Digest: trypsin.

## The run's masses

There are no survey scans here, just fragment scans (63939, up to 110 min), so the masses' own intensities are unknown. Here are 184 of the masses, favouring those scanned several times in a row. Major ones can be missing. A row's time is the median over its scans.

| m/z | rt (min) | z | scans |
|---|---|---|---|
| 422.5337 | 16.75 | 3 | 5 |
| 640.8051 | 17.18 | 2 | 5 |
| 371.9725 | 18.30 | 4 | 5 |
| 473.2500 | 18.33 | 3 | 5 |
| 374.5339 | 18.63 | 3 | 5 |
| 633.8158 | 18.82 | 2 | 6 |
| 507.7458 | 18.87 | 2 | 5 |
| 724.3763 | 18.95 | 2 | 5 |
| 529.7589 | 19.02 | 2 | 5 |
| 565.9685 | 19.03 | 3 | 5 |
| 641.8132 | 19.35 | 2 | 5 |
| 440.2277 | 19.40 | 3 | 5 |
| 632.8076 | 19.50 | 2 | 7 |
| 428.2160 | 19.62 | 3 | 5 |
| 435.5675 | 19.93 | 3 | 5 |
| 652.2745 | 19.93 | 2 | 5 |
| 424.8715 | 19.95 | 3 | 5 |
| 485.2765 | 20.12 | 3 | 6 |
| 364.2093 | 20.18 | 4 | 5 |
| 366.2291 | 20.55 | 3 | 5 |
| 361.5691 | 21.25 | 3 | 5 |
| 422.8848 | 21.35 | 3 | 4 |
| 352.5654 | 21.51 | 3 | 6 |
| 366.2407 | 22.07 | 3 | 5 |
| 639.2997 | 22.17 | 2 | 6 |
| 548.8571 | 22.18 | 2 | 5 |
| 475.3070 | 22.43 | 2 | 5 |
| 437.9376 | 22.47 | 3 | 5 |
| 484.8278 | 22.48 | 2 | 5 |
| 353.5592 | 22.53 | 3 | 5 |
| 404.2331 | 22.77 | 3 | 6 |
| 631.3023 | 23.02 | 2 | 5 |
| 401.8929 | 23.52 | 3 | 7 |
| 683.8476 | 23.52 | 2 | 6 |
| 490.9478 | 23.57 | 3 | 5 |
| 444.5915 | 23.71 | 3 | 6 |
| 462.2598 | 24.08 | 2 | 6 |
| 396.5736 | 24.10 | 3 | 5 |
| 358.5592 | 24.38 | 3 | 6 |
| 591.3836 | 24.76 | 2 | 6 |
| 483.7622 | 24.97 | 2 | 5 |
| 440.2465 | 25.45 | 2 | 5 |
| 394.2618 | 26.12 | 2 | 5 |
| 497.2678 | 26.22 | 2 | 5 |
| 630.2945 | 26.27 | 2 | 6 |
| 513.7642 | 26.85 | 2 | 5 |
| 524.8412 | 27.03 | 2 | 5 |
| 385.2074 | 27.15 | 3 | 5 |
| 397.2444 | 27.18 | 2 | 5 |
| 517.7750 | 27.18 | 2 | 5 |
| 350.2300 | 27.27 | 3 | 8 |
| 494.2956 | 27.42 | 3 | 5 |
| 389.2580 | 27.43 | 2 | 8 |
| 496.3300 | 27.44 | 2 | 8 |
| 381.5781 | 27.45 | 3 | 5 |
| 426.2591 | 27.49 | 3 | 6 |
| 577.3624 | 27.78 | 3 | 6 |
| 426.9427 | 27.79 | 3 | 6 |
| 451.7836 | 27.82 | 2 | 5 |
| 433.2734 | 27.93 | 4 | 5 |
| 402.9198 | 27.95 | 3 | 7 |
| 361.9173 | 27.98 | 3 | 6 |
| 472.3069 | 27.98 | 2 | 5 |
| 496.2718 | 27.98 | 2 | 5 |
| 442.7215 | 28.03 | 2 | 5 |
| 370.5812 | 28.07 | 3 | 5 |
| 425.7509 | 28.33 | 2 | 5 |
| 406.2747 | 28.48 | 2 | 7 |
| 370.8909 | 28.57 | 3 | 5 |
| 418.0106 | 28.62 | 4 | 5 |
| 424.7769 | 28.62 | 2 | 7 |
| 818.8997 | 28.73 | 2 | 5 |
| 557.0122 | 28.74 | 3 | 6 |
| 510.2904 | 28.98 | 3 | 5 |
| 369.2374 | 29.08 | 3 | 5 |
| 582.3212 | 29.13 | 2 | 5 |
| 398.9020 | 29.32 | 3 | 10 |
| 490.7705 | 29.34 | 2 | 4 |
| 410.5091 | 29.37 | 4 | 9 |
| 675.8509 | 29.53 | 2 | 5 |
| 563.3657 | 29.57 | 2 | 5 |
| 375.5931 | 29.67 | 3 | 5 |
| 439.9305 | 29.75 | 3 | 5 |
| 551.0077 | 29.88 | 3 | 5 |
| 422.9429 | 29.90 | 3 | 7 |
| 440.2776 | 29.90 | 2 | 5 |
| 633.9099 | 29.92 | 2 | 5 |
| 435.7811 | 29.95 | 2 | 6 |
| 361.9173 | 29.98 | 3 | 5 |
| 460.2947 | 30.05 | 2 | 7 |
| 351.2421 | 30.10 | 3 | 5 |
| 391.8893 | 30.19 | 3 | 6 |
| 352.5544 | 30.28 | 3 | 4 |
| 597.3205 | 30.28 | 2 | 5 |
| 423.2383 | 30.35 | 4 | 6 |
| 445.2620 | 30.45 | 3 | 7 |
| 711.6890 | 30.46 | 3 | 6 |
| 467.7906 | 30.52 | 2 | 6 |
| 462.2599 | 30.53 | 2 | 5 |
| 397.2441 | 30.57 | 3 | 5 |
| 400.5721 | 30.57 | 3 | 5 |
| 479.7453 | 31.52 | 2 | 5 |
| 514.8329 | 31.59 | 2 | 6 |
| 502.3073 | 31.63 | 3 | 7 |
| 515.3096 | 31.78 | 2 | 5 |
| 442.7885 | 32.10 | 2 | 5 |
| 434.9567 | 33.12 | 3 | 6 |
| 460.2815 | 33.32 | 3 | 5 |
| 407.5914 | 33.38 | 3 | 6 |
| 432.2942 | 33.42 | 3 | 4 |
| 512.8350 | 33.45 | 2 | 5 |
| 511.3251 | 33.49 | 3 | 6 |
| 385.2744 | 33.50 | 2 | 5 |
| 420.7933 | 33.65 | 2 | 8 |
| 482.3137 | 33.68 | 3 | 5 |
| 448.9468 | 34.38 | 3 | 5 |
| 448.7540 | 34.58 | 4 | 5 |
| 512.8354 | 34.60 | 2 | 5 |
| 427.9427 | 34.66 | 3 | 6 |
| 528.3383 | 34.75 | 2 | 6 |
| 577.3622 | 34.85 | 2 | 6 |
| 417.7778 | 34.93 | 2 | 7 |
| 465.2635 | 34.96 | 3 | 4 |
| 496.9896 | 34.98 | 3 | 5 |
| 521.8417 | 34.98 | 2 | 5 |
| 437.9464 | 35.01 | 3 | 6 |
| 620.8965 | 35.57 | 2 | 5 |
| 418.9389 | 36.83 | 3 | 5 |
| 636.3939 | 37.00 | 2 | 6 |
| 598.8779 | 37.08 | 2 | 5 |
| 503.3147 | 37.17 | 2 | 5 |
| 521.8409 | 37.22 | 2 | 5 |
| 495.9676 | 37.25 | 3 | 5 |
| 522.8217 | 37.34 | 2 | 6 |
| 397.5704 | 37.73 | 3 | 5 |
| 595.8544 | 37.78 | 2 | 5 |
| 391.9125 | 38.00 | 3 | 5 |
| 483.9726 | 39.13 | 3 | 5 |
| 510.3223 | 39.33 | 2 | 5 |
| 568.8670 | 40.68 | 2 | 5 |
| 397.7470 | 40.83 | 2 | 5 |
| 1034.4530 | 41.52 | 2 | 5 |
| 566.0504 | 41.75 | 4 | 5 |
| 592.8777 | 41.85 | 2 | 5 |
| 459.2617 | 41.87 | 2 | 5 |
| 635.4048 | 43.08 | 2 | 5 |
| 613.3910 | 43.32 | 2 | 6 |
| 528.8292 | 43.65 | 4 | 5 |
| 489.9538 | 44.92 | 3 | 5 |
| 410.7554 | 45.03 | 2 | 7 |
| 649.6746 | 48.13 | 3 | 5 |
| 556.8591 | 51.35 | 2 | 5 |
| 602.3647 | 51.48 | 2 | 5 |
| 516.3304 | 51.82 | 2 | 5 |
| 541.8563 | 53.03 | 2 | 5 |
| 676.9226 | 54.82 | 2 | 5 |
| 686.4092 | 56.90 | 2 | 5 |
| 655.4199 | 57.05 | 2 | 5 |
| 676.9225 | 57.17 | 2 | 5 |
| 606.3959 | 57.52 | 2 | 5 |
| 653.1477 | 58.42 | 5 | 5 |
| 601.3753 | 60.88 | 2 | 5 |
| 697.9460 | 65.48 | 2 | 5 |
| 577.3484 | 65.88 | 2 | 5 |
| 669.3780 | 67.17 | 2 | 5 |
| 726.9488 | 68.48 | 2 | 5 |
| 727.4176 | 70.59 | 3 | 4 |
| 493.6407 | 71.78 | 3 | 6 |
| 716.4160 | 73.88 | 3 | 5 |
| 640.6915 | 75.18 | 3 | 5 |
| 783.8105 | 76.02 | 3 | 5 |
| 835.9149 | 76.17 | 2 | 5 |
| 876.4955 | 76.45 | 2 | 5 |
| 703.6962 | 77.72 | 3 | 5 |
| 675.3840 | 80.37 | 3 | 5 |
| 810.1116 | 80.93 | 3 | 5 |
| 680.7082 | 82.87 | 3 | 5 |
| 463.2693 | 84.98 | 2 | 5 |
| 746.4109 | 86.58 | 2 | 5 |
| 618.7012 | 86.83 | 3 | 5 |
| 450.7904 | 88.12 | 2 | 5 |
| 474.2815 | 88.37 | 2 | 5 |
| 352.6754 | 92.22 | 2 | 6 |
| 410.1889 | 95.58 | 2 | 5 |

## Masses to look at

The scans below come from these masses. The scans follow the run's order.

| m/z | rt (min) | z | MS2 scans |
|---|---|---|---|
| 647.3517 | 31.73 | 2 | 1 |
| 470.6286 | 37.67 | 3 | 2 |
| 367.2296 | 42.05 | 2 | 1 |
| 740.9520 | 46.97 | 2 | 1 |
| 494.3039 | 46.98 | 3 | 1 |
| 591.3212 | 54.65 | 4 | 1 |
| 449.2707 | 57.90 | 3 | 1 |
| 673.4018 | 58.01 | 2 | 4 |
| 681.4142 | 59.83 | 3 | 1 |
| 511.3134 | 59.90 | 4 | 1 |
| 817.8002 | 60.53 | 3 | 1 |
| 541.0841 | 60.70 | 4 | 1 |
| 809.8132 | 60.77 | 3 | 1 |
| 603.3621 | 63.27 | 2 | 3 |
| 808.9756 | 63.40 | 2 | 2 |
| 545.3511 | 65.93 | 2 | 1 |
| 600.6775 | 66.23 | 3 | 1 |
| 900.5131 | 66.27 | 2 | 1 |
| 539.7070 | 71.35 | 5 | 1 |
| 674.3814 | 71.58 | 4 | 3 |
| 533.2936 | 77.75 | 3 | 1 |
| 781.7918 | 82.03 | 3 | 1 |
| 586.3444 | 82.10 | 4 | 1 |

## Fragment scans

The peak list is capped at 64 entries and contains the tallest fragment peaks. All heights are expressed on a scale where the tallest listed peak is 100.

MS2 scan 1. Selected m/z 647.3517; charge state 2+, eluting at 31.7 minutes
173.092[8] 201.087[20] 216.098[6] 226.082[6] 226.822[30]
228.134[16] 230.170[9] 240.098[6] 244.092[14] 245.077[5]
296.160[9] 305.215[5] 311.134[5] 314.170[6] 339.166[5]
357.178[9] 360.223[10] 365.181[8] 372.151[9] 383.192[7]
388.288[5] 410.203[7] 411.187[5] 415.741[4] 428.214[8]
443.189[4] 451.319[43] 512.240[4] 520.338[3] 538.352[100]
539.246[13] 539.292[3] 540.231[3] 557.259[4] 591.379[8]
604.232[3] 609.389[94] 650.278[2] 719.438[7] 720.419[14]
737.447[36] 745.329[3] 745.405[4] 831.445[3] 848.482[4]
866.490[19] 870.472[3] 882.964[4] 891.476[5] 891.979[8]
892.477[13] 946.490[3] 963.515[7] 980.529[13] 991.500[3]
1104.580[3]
Candidates:
1. EALNEQASK[TMTpro] (confidence 99%)
Matched peaks: a2 = 173.092, b2 = 201.087, internal NE-28 = 216.098, internal NE-18 = 226.082, internal LN = 228.134, internal NE = 244.092, b3-18 = 296.160, tag ion = 305.215, b3 = 314.170, internal LNE-18 = 339.166, internal LNE = 357.178, y4-18^2 = 360.223, internal NEQ = 372.151, b4-18 = 410.203, b4-17 = 411.187, b4 = 428.214, internal NEQA = 443.189, y1 = 451.319, y2-18 = 520.338, y2 = 538.352, b5-18 = 539.246, b5-17 = 540.231, b5 = 557.259, y3-18 = 591.379, y3 = 609.389, y4-18 = 719.438, y4-17 = 720.419, y4 = 737.447, y5-18 = 848.482, y5 = 866.490, y6-17 = 963.515, y6 = 980.529

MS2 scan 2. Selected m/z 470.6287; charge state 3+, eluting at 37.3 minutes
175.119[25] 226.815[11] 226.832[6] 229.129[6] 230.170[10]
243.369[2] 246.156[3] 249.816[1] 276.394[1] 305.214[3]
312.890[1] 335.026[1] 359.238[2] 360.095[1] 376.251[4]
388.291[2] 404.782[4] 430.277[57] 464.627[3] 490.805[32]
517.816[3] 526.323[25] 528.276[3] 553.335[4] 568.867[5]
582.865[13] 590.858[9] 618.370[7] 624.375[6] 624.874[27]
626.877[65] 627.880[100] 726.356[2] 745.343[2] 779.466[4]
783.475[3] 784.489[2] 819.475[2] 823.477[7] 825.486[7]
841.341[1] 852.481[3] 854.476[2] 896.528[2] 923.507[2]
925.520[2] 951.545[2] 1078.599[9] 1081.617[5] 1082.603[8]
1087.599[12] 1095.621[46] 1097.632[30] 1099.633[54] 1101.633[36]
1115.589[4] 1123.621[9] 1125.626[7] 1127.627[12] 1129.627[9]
Candidates:
1. [TMTpro]-AK[TMTpro]GDALAR (confidence 99%)
Matched peaks: y1 = 175.119, y2-17 = 229.129, y2 = 246.156, tag ion = 305.214, y3 = 359.238, b1 = 376.251, b2^2 = 404.782, y4 = 430.277, precursor-18^3 = 464.627, b4^2 = 490.805, y7^2 = 517.816, b5^2 = 526.323, y5-17 = 528.276, b6^2 = 582.865

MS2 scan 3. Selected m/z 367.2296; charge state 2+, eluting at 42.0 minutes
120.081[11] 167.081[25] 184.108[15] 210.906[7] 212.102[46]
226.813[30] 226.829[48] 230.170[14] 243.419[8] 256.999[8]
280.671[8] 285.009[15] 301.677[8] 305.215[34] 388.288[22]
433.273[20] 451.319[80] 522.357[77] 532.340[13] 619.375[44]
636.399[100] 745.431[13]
Candidates: no reliable match

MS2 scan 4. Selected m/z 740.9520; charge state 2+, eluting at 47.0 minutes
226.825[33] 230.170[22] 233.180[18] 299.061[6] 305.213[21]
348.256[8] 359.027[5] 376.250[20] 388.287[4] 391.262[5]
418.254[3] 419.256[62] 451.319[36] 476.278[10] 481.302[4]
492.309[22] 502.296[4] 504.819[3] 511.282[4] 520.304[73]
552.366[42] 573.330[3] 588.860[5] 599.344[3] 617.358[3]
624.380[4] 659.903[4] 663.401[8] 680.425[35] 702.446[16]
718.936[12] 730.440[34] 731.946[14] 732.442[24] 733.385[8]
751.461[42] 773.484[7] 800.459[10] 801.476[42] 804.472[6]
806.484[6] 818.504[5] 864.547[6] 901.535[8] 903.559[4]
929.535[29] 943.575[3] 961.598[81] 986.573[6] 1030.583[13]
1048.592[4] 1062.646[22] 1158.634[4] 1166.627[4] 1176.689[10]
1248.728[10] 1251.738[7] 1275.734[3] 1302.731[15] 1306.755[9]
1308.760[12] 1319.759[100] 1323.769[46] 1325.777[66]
Candidates:
1. [TMTpro]-NTPLAQTK[TMTpro] (confidence 99%)
Matched peaks: tag ion = 305.213, a1 = 391.262, b1 = 419.256, y1 = 451.319, y6^2 = 481.302, a2 = 492.309, b2-18 = 502.296, internal PLAQT = 511.282, b2 = 520.304, y2 = 552.366, b3-18 = 599.344, b3 = 617.358, y3-17 = 663.401, y3 = 680.425, a4 = 702.446, b4 = 730.440, precursor-18^2 = 731.946, precursor-17^2 = 732.442, y4 = 751.461, a5 = 773.484, b5 = 801.476, y5 = 864.547, a6 = 901.535, b6 = 929.535, y6 = 961.598, b7 = 1030.583, y7 = 1062.646

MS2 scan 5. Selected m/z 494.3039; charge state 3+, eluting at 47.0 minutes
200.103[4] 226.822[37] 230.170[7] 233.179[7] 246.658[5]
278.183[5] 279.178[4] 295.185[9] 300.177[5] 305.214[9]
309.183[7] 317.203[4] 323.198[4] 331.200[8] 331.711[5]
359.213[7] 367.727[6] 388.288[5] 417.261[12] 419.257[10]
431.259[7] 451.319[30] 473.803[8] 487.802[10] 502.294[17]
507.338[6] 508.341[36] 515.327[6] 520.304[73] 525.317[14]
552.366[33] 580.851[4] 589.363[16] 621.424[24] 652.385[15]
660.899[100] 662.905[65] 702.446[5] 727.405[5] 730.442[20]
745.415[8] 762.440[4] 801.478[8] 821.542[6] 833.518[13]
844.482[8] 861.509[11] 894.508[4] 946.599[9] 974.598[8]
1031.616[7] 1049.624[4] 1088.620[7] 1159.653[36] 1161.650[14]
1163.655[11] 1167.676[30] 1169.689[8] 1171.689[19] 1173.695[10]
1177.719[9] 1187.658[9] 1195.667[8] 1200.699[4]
Same neutral mass as scan 4, at another charge and at about the same time. The peaks in common include that scan's b1, b2, b4, b5, y1 and y2.
Candidates:
1. [TMTpro]-NTPLAQTK[TMTpro] (confidence 99%)
Matched peaks: tag ion = 305.214, y3-18^2 = 331.711, b1 = 419.257, y1 = 451.319, b2-18 = 502.294, b2 = 520.304, y2 = 552.366, a3 = 589.363, a4 = 702.446, b4 = 730.442, b5 = 801.478
Probable co-eluting peptide: [TMTpro]-RAETVLGK[TMTpro]/3 at m/z 494.65, with y2 = 508.341, y3 = 621.424, b4 = 762.440, y5 = 821.542, b5 = 861.509, b6 = 974.598, b7 = 1031.616

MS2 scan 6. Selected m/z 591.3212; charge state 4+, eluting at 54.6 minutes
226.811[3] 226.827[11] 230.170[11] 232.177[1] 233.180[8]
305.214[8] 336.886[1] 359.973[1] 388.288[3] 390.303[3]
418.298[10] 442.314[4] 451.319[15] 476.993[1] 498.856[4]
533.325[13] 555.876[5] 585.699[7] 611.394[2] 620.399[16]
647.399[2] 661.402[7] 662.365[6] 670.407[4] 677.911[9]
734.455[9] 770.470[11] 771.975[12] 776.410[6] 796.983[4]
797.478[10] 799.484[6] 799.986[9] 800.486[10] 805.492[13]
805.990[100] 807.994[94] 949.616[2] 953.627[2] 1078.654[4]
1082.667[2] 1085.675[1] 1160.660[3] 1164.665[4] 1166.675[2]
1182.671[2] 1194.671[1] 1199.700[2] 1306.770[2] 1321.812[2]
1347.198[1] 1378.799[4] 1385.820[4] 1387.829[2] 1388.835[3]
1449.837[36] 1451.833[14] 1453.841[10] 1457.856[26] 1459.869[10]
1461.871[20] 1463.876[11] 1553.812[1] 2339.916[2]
Candidates: unidentified

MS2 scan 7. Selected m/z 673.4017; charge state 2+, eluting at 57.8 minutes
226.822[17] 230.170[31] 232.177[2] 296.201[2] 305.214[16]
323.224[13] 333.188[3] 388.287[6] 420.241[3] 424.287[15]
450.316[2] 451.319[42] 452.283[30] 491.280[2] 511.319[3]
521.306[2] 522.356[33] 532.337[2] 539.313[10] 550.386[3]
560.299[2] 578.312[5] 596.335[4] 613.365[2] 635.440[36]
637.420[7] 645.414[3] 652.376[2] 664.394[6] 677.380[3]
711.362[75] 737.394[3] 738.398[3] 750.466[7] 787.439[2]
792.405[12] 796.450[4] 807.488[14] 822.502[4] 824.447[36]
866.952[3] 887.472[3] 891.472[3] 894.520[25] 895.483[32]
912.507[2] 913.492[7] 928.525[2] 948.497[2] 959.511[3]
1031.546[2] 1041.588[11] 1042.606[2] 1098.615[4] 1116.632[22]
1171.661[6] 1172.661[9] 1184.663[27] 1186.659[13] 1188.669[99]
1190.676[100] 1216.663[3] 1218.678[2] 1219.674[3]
Candidates:
1. [TMTpro]-FSGDIAK[TMTpro] (confidence 99%)
Matched peaks: tag ion = 305.214, a1 = 424.287, y1 = 451.319, b1 = 452.283, a2 = 511.319, b2-18 = 521.306, y2 = 522.356, b2 = 539.313, b3 = 596.335, y3 = 635.440, precursor-18^2 = 664.394, b4 = 711.362, y4 = 750.466, a5 = 796.450, y5 = 807.488, b5 = 824.447, y6 = 894.520, b6 = 895.483

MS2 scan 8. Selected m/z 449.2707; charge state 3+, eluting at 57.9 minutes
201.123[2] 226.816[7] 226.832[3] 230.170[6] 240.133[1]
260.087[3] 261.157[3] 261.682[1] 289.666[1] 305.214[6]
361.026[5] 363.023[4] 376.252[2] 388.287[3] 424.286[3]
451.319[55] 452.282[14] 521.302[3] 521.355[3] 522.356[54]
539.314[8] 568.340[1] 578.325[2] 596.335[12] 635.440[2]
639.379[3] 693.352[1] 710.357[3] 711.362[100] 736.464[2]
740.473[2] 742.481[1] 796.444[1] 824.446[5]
Same neutral mass as scan 7, at another charge and at about the same time. The peaks in common include scan 7's b1, b2, b3, b4, b5, y1, y2 and y3.
Candidates:
1. [TMTpro]-FSGDIAK[TMTpro] (confidence 98%)
Matched peaks: internal SGD = 260.087, y2^2 = 261.682, tag ion = 305.214, a1 = 424.286, y1 = 451.319, b1 = 452.282, b2-18 = 521.302, y2 = 522.356, b2 = 539.314, a3 = 568.340, b3-18 = 578.325, b3 = 596.335, y3 = 635.440, b4-18 = 693.352, b4 = 711.362, b5 = 824.446

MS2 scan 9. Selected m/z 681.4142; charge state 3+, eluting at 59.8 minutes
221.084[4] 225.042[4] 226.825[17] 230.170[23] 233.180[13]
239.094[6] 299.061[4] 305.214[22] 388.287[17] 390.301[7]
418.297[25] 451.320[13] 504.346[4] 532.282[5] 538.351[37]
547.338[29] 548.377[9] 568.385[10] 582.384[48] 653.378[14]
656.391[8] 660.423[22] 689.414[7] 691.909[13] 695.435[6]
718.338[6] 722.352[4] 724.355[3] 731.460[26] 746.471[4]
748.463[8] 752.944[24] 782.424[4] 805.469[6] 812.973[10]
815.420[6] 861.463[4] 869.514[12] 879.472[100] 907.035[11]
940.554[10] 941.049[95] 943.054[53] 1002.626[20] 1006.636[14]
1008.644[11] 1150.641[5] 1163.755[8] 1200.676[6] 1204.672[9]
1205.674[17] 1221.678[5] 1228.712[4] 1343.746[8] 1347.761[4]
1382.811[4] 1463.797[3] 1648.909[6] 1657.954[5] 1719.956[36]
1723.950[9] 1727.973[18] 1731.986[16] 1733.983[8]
Candidates:
1. [TMTpro]-LEIAK[TMTpro]PEDSK[TMTpro] (confidence 99%)
Matched peaks: tag ion = 305.214, a1 = 390.301, b1 = 418.297, y1 = 451.320, internal AK[TMTpro] = 504.346, y2 = 538.351, b2 = 547.338, b5^2 = 582.384, y3 = 653.378, y6^2 = 656.391, b3 = 660.423, y7^2 = 691.909, b7^2 = 695.435, b4 = 731.460, internal EIAK[TMTpro] = 746.471, b8^2 = 752.944, y4 = 782.424, y9^2 = 812.973, y5-18 = 861.463, y5 = 879.472, b5 = 1163.755, y7 = 1382.811

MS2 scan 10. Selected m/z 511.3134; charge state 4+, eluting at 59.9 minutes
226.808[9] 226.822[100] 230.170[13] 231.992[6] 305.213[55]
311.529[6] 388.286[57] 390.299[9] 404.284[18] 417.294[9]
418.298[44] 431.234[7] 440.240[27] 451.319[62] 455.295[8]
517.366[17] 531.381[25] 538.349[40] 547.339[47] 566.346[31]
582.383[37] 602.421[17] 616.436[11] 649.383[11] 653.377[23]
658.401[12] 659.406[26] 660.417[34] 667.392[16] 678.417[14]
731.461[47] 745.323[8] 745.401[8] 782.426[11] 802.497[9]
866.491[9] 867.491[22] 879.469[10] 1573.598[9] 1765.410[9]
Same neutral mass as scan 9, in a different charge state and at about the same time. Recurring here: that scan's b3, b4, b5^2, y1, y2, y3, y4 and y5.
Candidates:
1. [TMTpro]-LEIAK[TMTpro]PEDSK[TMTpro] (confidence 99%)
Matched peaks: tag ion = 305.213, a1 = 390.299, b1 = 418.298, y5-18^2 = 431.234, y5^2 = 440.240, y1 = 451.319, y2 = 538.349, b2 = 547.339, b5^2 = 582.383, y3 = 653.377, internal K[TMTpro]PE = 659.406, b3 = 660.417, b4 = 731.461, y4 = 782.426, y5 = 879.469

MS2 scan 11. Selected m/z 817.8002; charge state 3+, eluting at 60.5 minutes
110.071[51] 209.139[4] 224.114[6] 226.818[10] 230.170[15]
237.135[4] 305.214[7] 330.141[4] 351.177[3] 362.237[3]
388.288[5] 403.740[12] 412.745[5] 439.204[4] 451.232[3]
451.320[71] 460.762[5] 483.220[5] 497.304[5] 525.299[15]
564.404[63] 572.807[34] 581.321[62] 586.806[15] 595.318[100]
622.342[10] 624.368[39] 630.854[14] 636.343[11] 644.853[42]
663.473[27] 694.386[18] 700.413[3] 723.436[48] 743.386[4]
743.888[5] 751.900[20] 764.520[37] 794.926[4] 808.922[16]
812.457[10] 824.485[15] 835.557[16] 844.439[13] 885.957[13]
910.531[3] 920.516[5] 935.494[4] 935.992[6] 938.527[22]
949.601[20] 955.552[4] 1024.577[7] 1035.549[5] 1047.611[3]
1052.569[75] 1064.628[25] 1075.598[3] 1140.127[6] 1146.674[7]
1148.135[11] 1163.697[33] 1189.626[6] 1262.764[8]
Candidates:
1. [TMTpro]-GYVVTNNHVVDNATVIK[TMTpro] (confidence 99%)
Matched peaks: H immonium = 110.071, internal HV-28 = 209.139, internal HV = 237.135, tag ion = 305.214, internal TNN = 330.141, internal NHV = 351.177, b1 = 362.237, internal HVVD = 451.232, y1 = 451.320, a2 = 497.304, b2 = 525.299, y2 = 564.404, b8-17^2 = 586.806, b8^2 = 595.318, b3 = 624.368, b9-17^2 = 636.343, b9^2 = 644.853, y3 = 663.473, b10^2 = 694.386, y10^2 = 700.413, b4 = 723.436, b11-17^2 = 743.386, b11-17^2 13C = 743.888, b11^2 = 751.900, y4 = 764.520, b12^2 = 808.922, b5 = 824.485, y5 = 835.557, b13^2 = 844.439, b14-18^2 = 885.957, a6 = 910.531, b6-18 = 920.516, b15-18^2 = 935.494, b15-17^2 = 935.992, b6 = 938.527, y6 = 949.601, a7 = 1024.577, b7-17 = 1035.549, y7-17 = 1047.611, b7 = 1052.569, y7 = 1064.628, y8-17 = 1146.674, y8 = 1163.697, b8 = 1189.626, y9 = 1262.764

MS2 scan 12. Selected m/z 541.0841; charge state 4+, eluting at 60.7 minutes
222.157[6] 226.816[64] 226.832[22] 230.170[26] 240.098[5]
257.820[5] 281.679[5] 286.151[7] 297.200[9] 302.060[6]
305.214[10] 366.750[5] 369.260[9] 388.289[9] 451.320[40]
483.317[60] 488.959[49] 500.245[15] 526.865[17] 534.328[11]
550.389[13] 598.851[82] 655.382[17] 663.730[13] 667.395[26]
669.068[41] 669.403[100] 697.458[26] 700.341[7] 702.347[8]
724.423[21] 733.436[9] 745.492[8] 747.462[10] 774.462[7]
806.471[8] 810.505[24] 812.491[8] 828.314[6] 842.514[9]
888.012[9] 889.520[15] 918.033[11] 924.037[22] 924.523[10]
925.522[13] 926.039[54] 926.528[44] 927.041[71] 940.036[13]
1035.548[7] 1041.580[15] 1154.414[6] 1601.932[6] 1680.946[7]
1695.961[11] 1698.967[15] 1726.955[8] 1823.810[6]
Candidates:
1. [TMTpro]-K[TMTpro]LDERVDFVK[TMTpro] (confidence 99%)
Matched peaks: tag ion = 305.214, b1^2 = 369.260, y1 = 451.320, b3^2 = 483.317, b7^3 = 488.959, internal DERV = 500.245, y6^2 = 534.328, y2 = 550.389, y7^2 = 598.851, y3 = 697.458, b7-17^2 = 724.423, b8^2 = 806.471, y4 = 812.491

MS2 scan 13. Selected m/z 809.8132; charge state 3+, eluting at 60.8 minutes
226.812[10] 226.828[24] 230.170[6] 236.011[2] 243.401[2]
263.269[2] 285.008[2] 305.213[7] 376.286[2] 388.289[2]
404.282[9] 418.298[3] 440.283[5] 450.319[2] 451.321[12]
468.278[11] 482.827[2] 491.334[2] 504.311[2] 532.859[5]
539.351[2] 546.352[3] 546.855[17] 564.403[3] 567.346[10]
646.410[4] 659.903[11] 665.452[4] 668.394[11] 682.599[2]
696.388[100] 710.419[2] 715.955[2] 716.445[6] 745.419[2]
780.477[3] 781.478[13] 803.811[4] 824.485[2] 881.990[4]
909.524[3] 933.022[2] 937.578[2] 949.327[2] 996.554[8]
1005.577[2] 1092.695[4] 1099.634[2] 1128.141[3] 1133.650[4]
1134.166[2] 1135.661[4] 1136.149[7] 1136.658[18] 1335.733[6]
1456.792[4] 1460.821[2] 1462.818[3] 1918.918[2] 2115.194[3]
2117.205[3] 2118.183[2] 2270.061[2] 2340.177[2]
Candidates:
1. [TMTpro]-LK[TMTpro]NQPELSEDTIK[TMTpro] (confidence 99%)
Matched peaks: tag ion = 305.213, b1 = 418.298, y1 = 451.321, b3^2 = 482.827, b4^2 = 546.855, y2 = 564.403, b6^2 = 659.903, y3 = 665.452, b7^2 = 716.445, y4 = 780.477, precursor-18^3 = 803.811, b9^2 = 824.485, b10^2 = 881.990, y5 = 909.524, y6 = 996.554, y12^2 = 1005.577, b4 = 1092.695, y9 = 1335.733

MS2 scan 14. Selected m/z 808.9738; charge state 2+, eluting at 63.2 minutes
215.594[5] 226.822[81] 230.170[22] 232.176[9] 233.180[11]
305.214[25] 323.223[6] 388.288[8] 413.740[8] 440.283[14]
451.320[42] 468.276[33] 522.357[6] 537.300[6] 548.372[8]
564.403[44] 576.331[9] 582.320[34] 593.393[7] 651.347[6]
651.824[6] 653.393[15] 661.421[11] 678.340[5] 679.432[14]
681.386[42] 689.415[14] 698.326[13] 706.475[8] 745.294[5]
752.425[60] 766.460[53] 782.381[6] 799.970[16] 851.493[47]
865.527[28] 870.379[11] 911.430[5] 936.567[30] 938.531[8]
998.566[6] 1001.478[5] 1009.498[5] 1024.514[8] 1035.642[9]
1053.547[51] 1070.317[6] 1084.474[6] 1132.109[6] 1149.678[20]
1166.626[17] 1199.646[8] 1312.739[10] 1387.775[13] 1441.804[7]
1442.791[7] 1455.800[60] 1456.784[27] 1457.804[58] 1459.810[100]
Candidates:
1. [TMTpro]-YNVAVSDIK[TMTpro] (confidence 90%)
Matched peaks: tag ion = 305.214, a1 = 440.283, y1 = 451.320, b1 = 468.276, y2 = 564.403, b2 = 582.320, a3 = 653.393, y3-18 = 661.421, y3 = 679.432, b3 = 681.386, b4 = 752.425, y4 = 766.460, precursor-18^2 = 799.970, b5 = 851.493, y5 = 865.527, y6 = 936.567, b6 = 938.531, y7 = 1035.642, b7 = 1053.547, y8 = 1149.678, b8 = 1166.626

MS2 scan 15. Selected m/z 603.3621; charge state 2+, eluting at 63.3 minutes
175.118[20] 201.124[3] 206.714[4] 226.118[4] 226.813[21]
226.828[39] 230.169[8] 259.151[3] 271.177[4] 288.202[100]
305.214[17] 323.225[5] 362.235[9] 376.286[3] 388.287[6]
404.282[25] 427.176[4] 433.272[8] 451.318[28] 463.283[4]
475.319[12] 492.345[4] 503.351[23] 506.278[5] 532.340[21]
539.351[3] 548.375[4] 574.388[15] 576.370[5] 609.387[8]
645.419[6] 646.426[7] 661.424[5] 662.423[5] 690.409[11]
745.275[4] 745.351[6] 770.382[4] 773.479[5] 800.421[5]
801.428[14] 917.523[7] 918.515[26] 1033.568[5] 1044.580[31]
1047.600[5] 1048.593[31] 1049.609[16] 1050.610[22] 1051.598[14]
Candidates: unassigned

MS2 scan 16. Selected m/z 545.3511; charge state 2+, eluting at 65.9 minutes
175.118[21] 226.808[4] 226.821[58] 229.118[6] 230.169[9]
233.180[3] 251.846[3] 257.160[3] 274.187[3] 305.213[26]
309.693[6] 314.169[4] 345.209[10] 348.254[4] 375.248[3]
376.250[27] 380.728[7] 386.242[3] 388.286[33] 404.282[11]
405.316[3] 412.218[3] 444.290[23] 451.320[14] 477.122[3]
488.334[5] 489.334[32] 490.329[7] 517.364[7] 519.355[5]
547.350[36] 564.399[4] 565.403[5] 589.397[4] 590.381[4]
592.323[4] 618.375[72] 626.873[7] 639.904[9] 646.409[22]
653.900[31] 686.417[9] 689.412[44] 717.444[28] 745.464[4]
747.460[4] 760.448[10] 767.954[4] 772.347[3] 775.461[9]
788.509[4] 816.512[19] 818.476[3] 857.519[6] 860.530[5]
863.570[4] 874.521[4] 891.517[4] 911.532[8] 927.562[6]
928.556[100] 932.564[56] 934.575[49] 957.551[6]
Candidates:
1. [TMTpro]-VLEAVVR (confidence 98%)
Matched peaks: y1 = 175.118, y2-17 = 257.160, y2 = 274.187, tag ion = 305.213, b1 = 404.282, y4 = 444.290, b2 = 517.364, b3 = 646.409, y6 = 686.417, b4 = 717.444, b5 = 816.512

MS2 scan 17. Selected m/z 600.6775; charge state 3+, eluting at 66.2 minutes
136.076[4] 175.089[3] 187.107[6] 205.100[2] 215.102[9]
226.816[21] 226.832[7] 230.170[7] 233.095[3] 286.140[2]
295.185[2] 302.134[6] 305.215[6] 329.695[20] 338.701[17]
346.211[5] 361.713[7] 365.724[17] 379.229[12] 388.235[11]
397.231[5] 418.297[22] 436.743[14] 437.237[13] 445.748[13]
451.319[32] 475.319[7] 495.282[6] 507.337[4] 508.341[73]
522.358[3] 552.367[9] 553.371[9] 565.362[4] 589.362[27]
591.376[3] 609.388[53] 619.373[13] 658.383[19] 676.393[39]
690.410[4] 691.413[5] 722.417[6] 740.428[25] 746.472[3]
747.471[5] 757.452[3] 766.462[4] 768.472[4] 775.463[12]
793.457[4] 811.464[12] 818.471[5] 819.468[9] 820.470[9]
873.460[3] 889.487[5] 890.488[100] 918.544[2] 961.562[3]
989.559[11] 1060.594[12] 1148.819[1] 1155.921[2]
Candidates:
1. [TMTpro]-LGNSVDVAMTGK[TMTpro] (confidence 99%)
Matched peaks: internal SV = 187.107, internal MT-28 = 205.100, internal VD = 215.102, internal MT = 233.095, internal DVA = 286.140, internal SVD = 302.134, tag ion = 305.215, y4-18^2 = 361.713, y5-18^2 = 397.231, b1 = 418.297, y1 = 451.319, b2 = 475.319, y2 = 508.341, b3 = 589.362, y3-18 = 591.376, y3 = 609.388, b4-18 = 658.383, b4 = 676.393, y4-18 = 722.417, y4 = 740.428, a5 = 747.471, b5-18 = 757.452, b5 = 775.463, y5-18 = 793.457, y5 = 811.464, b6-17 = 873.460, b6 = 890.488, a7 = 961.562, b7 = 989.559, b8 = 1060.594
Probable co-eluting peptide: [TMTpro]-LSNAQVIDVTK[TMTpro]/3 at m/z 599.36, with y2 = 552.367, b3 = 619.373, b4 = 690.410, y4 = 766.462, b5 = 818.471

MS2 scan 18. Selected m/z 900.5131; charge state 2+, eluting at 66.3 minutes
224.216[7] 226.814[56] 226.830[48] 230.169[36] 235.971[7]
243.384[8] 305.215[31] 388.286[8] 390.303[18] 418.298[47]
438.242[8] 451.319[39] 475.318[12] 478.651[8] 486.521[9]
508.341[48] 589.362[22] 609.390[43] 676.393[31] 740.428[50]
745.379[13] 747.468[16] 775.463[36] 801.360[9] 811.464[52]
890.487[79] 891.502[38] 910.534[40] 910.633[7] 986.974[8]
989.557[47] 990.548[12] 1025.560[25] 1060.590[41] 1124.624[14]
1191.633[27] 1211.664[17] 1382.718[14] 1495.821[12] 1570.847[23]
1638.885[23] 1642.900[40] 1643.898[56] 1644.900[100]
Same neutral mass as scan 17, in a different charge state and at about the same time. Shared peaks include that scan's b6, b7, b8, y1, y2, y3, y4 and y5.
Candidates:
1. [TMTpro]-LGNSVDVAMTGK[TMTpro] (confidence 99%)
Matched peaks: tag ion = 305.215, a1 = 390.303, b1 = 418.298, y1 = 451.319, b2 = 475.318, y2 = 508.341, b3 = 589.362, y3 = 609.390, b4 = 676.393, y4 = 740.428, a5 = 747.468, b5 = 775.463, y5 = 811.464, b6 = 890.487, precursor-18^2 = 891.502, y6 = 910.534, b7 = 989.557, y7 = 1025.560, b8 = 1060.590, y8 = 1124.624, b9 = 1191.633, y9 = 1211.664, y11 = 1382.718

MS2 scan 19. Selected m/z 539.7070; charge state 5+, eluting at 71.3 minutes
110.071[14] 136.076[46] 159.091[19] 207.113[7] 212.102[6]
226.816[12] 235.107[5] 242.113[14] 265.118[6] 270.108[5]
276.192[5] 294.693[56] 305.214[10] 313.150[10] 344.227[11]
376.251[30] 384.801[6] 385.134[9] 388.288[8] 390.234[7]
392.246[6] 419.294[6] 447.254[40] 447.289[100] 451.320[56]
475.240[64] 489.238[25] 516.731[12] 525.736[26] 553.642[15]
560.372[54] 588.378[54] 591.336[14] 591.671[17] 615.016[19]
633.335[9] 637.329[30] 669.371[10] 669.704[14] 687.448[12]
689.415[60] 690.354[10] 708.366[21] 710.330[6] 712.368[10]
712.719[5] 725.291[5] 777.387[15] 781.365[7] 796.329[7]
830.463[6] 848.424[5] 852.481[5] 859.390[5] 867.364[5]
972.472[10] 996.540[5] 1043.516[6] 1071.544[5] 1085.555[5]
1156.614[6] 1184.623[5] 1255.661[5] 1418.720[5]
Candidates:
1. [TMTpro]-AAIEYAIANDRDSVTLVHK[TMTpro] (confidence 99%)
Matched peaks: H immonium = 110.071, Y immonium = 136.076, internal YA-28 = 207.113, internal YA = 235.107, y2^2 = 294.693, tag ion = 305.214, y3^2 = 344.227, b1 = 376.251, a2 = 419.294, b2 = 447.289, y1 = 451.320, y12^3 = 553.642, b3 = 560.372, y2 = 588.378, y13^3 = 591.336, y13^3 13C = 591.671, y14^3 = 615.016, y15^3 = 669.371, y15^3 13C = 669.704, y3 = 687.448, b4 = 689.415, b5 = 852.481

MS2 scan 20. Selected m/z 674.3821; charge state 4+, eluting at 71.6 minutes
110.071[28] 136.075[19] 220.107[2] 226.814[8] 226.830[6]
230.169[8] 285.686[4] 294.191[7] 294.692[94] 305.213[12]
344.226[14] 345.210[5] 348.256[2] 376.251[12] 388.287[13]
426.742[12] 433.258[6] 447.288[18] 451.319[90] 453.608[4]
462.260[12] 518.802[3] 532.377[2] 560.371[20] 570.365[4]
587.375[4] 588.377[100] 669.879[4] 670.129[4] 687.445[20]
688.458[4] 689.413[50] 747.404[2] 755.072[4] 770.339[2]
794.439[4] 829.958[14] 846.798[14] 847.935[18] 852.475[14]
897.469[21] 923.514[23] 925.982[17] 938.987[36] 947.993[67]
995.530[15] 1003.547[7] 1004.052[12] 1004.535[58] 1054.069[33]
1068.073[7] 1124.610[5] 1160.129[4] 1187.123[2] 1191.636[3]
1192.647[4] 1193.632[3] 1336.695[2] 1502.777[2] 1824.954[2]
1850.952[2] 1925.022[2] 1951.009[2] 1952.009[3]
The same neutral mass as scan 19, at another charge and at about the same time. Recurring here: scan 19's b3, b4, b5, y1, y2, y2^2, y3 and y3^2.
Candidates:
1. [TMTpro]-AAIEYAIANDRDSVTLVHK[TMTpro] (confidence 99%)
Matched peaks: H immonium = 110.071, Y immonium = 136.075, y2^2 = 294.692, tag ion = 305.213, y3^2 = 344.226, a1 = 348.256, b1 = 376.251, b2 = 447.288, y1 = 451.319, y9^3 = 453.608, a3 = 532.377, b3 = 560.371, y2-18 = 570.365, y2 = 588.377, precursor-18^4 = 669.879, precursor-17^4 = 670.129, y3 = 687.445, b4 = 689.413, y11^2 = 794.439, y12^2 = 829.958, b13^2 = 847.935, b5 = 852.475, b14^2 = 897.469, b6 = 923.514, b15-18^2 = 938.987, b15^2 = 947.993, b16-18^2 = 995.530, y15^2 = 1003.547, y15^2 13C = 1004.052, b16^2 = 1004.535, b17^2 = 1054.069, y16^2 = 1068.073, y17^2 = 1124.610, y18^2 = 1160.129, b10 = 1336.695

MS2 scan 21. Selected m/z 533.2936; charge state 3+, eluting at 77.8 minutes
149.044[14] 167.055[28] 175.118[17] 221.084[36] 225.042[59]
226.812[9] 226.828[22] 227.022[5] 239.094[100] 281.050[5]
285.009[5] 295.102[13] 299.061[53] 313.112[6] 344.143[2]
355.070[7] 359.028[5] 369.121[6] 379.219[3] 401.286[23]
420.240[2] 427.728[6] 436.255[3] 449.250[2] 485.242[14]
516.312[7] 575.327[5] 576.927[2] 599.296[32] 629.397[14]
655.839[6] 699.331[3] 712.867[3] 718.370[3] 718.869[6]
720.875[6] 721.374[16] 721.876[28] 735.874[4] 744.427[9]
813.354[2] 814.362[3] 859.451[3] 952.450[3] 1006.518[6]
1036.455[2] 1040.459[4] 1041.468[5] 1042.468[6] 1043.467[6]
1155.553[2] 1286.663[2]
Candidates:
1. [TMTpro]-MRFDDIDLLR (confidence 99%)
Matched peaks: y1 = 175.118, internal DDI = 344.143, y3 = 401.286, b4^2 = 427.728, b1 = 436.255, b5^2 = 485.242, y4 = 516.312, b2-17 = 575.327, b7^2 = 599.296, y5 = 629.397, b8^2 = 655.839, y6 = 744.427, y7 = 859.451, b5-17 = 952.450, y8 = 1006.518

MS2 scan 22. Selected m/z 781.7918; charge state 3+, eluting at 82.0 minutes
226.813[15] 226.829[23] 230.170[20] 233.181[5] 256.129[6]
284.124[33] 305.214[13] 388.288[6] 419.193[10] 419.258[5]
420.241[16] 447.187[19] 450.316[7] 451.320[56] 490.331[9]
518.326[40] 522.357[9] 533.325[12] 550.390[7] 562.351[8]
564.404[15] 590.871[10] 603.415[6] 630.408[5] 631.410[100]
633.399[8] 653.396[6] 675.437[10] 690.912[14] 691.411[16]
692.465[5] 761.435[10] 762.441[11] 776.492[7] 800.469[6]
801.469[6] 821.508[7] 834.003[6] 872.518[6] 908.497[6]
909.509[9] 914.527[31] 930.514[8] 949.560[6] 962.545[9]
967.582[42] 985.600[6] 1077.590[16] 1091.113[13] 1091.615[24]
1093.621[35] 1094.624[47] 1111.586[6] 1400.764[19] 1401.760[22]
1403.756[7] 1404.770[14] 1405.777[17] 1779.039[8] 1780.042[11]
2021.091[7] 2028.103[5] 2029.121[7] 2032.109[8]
Candidates:
1. [TMTpro]-SGILATDAEVRDFIVK[TMTpro] selected as M+1 (confidence 80%)
Matched peaks: tag ion = 305.214, y1 = 451.320, y2 = 550.390, b3 = 562.351, y7^2 = 590.871, b4 = 675.437, y9^2 = 690.912, y9^2 13C = 691.411, b7 = 962.545, b11-17 = 1400.764, b11-17 13C = 1401.760

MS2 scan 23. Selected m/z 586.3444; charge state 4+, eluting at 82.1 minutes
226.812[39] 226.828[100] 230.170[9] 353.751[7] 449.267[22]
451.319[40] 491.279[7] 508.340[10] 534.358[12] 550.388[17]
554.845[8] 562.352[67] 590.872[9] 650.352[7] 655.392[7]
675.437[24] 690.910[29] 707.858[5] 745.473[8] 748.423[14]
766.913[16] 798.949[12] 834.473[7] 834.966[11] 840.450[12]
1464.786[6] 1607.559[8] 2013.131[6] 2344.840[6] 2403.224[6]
Candidates:
1. [TMTpro]-SGILATDAEVRDFIVK[TMTpro] (confidence 99%)
Matched peaks: b2 = 449.267, y1 = 451.319, a3 = 534.358, y2 = 550.388, b3 = 562.352, y7^2 = 590.872, y8^2 = 655.392, b4 = 675.437, y9^2 = 690.910, y10^2 = 748.423, b12^2 = 766.913, y11^2 = 798.949, y12^2 = 834.473, b13^2 = 840.450

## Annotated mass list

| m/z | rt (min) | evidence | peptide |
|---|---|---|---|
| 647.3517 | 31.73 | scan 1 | EALNEQASK[TMTpro] |
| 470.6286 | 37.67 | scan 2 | [TMTpro]-AK[TMTpro]GDALAR |
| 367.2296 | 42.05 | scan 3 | no label |
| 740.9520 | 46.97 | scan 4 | [TMTpro]-NTPLAQTK[TMTpro] |
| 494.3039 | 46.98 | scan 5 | [TMTpro]-NTPLAQTK[TMTpro] |
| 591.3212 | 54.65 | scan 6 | no label |
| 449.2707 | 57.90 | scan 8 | [TMTpro]-FSGDIAK[TMTpro] |
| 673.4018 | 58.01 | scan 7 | [TMTpro]-FSGDIAK[TMTpro] |
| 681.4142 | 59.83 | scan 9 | [TMTpro]-LEIAK[TMTpro]PEDSK[TMTpro] |
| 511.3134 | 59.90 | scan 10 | [TMTpro]-LEIAK[TMTpro]PEDSK[TMTpro] |
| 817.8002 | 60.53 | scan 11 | [TMTpro]-GYVVTNNHVVDNATVIK[TMTpro] |
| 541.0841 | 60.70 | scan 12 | [TMTpro]-K[TMTpro]LDERVDFVK[TMTpro] |
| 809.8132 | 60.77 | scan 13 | [TMTpro]-LK[TMTpro]NQPELSEDTIK[TMTpro] |
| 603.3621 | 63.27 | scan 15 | no label |
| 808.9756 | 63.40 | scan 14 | [TMTpro]-YNVAVSDIK[TMTpro] |
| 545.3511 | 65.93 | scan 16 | [TMTpro]-VLEAVVR |
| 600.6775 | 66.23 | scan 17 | [TMTpro]-LGNSVDVAMTGK[TMTpro] |
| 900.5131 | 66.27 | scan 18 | [TMTpro]-LGNSVDVAMTGK[TMTpro] |
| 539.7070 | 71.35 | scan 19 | [TMTpro]-AAIEYAIANDRDSVTLVHK[TMTpro] |
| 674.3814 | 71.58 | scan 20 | [TMTpro]-AAIEYAIANDRDSVTLVHK[TMTpro] |
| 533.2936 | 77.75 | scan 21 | [TMTpro]-MRFDDIDLLR |
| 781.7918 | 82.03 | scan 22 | [TMTpro]-SGILATDAEVRDFIVK[TMTpro] selected as M+1 (uncertain) |
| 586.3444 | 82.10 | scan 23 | [TMTpro]-SGILATDAEVRDFIVK[TMTpro] |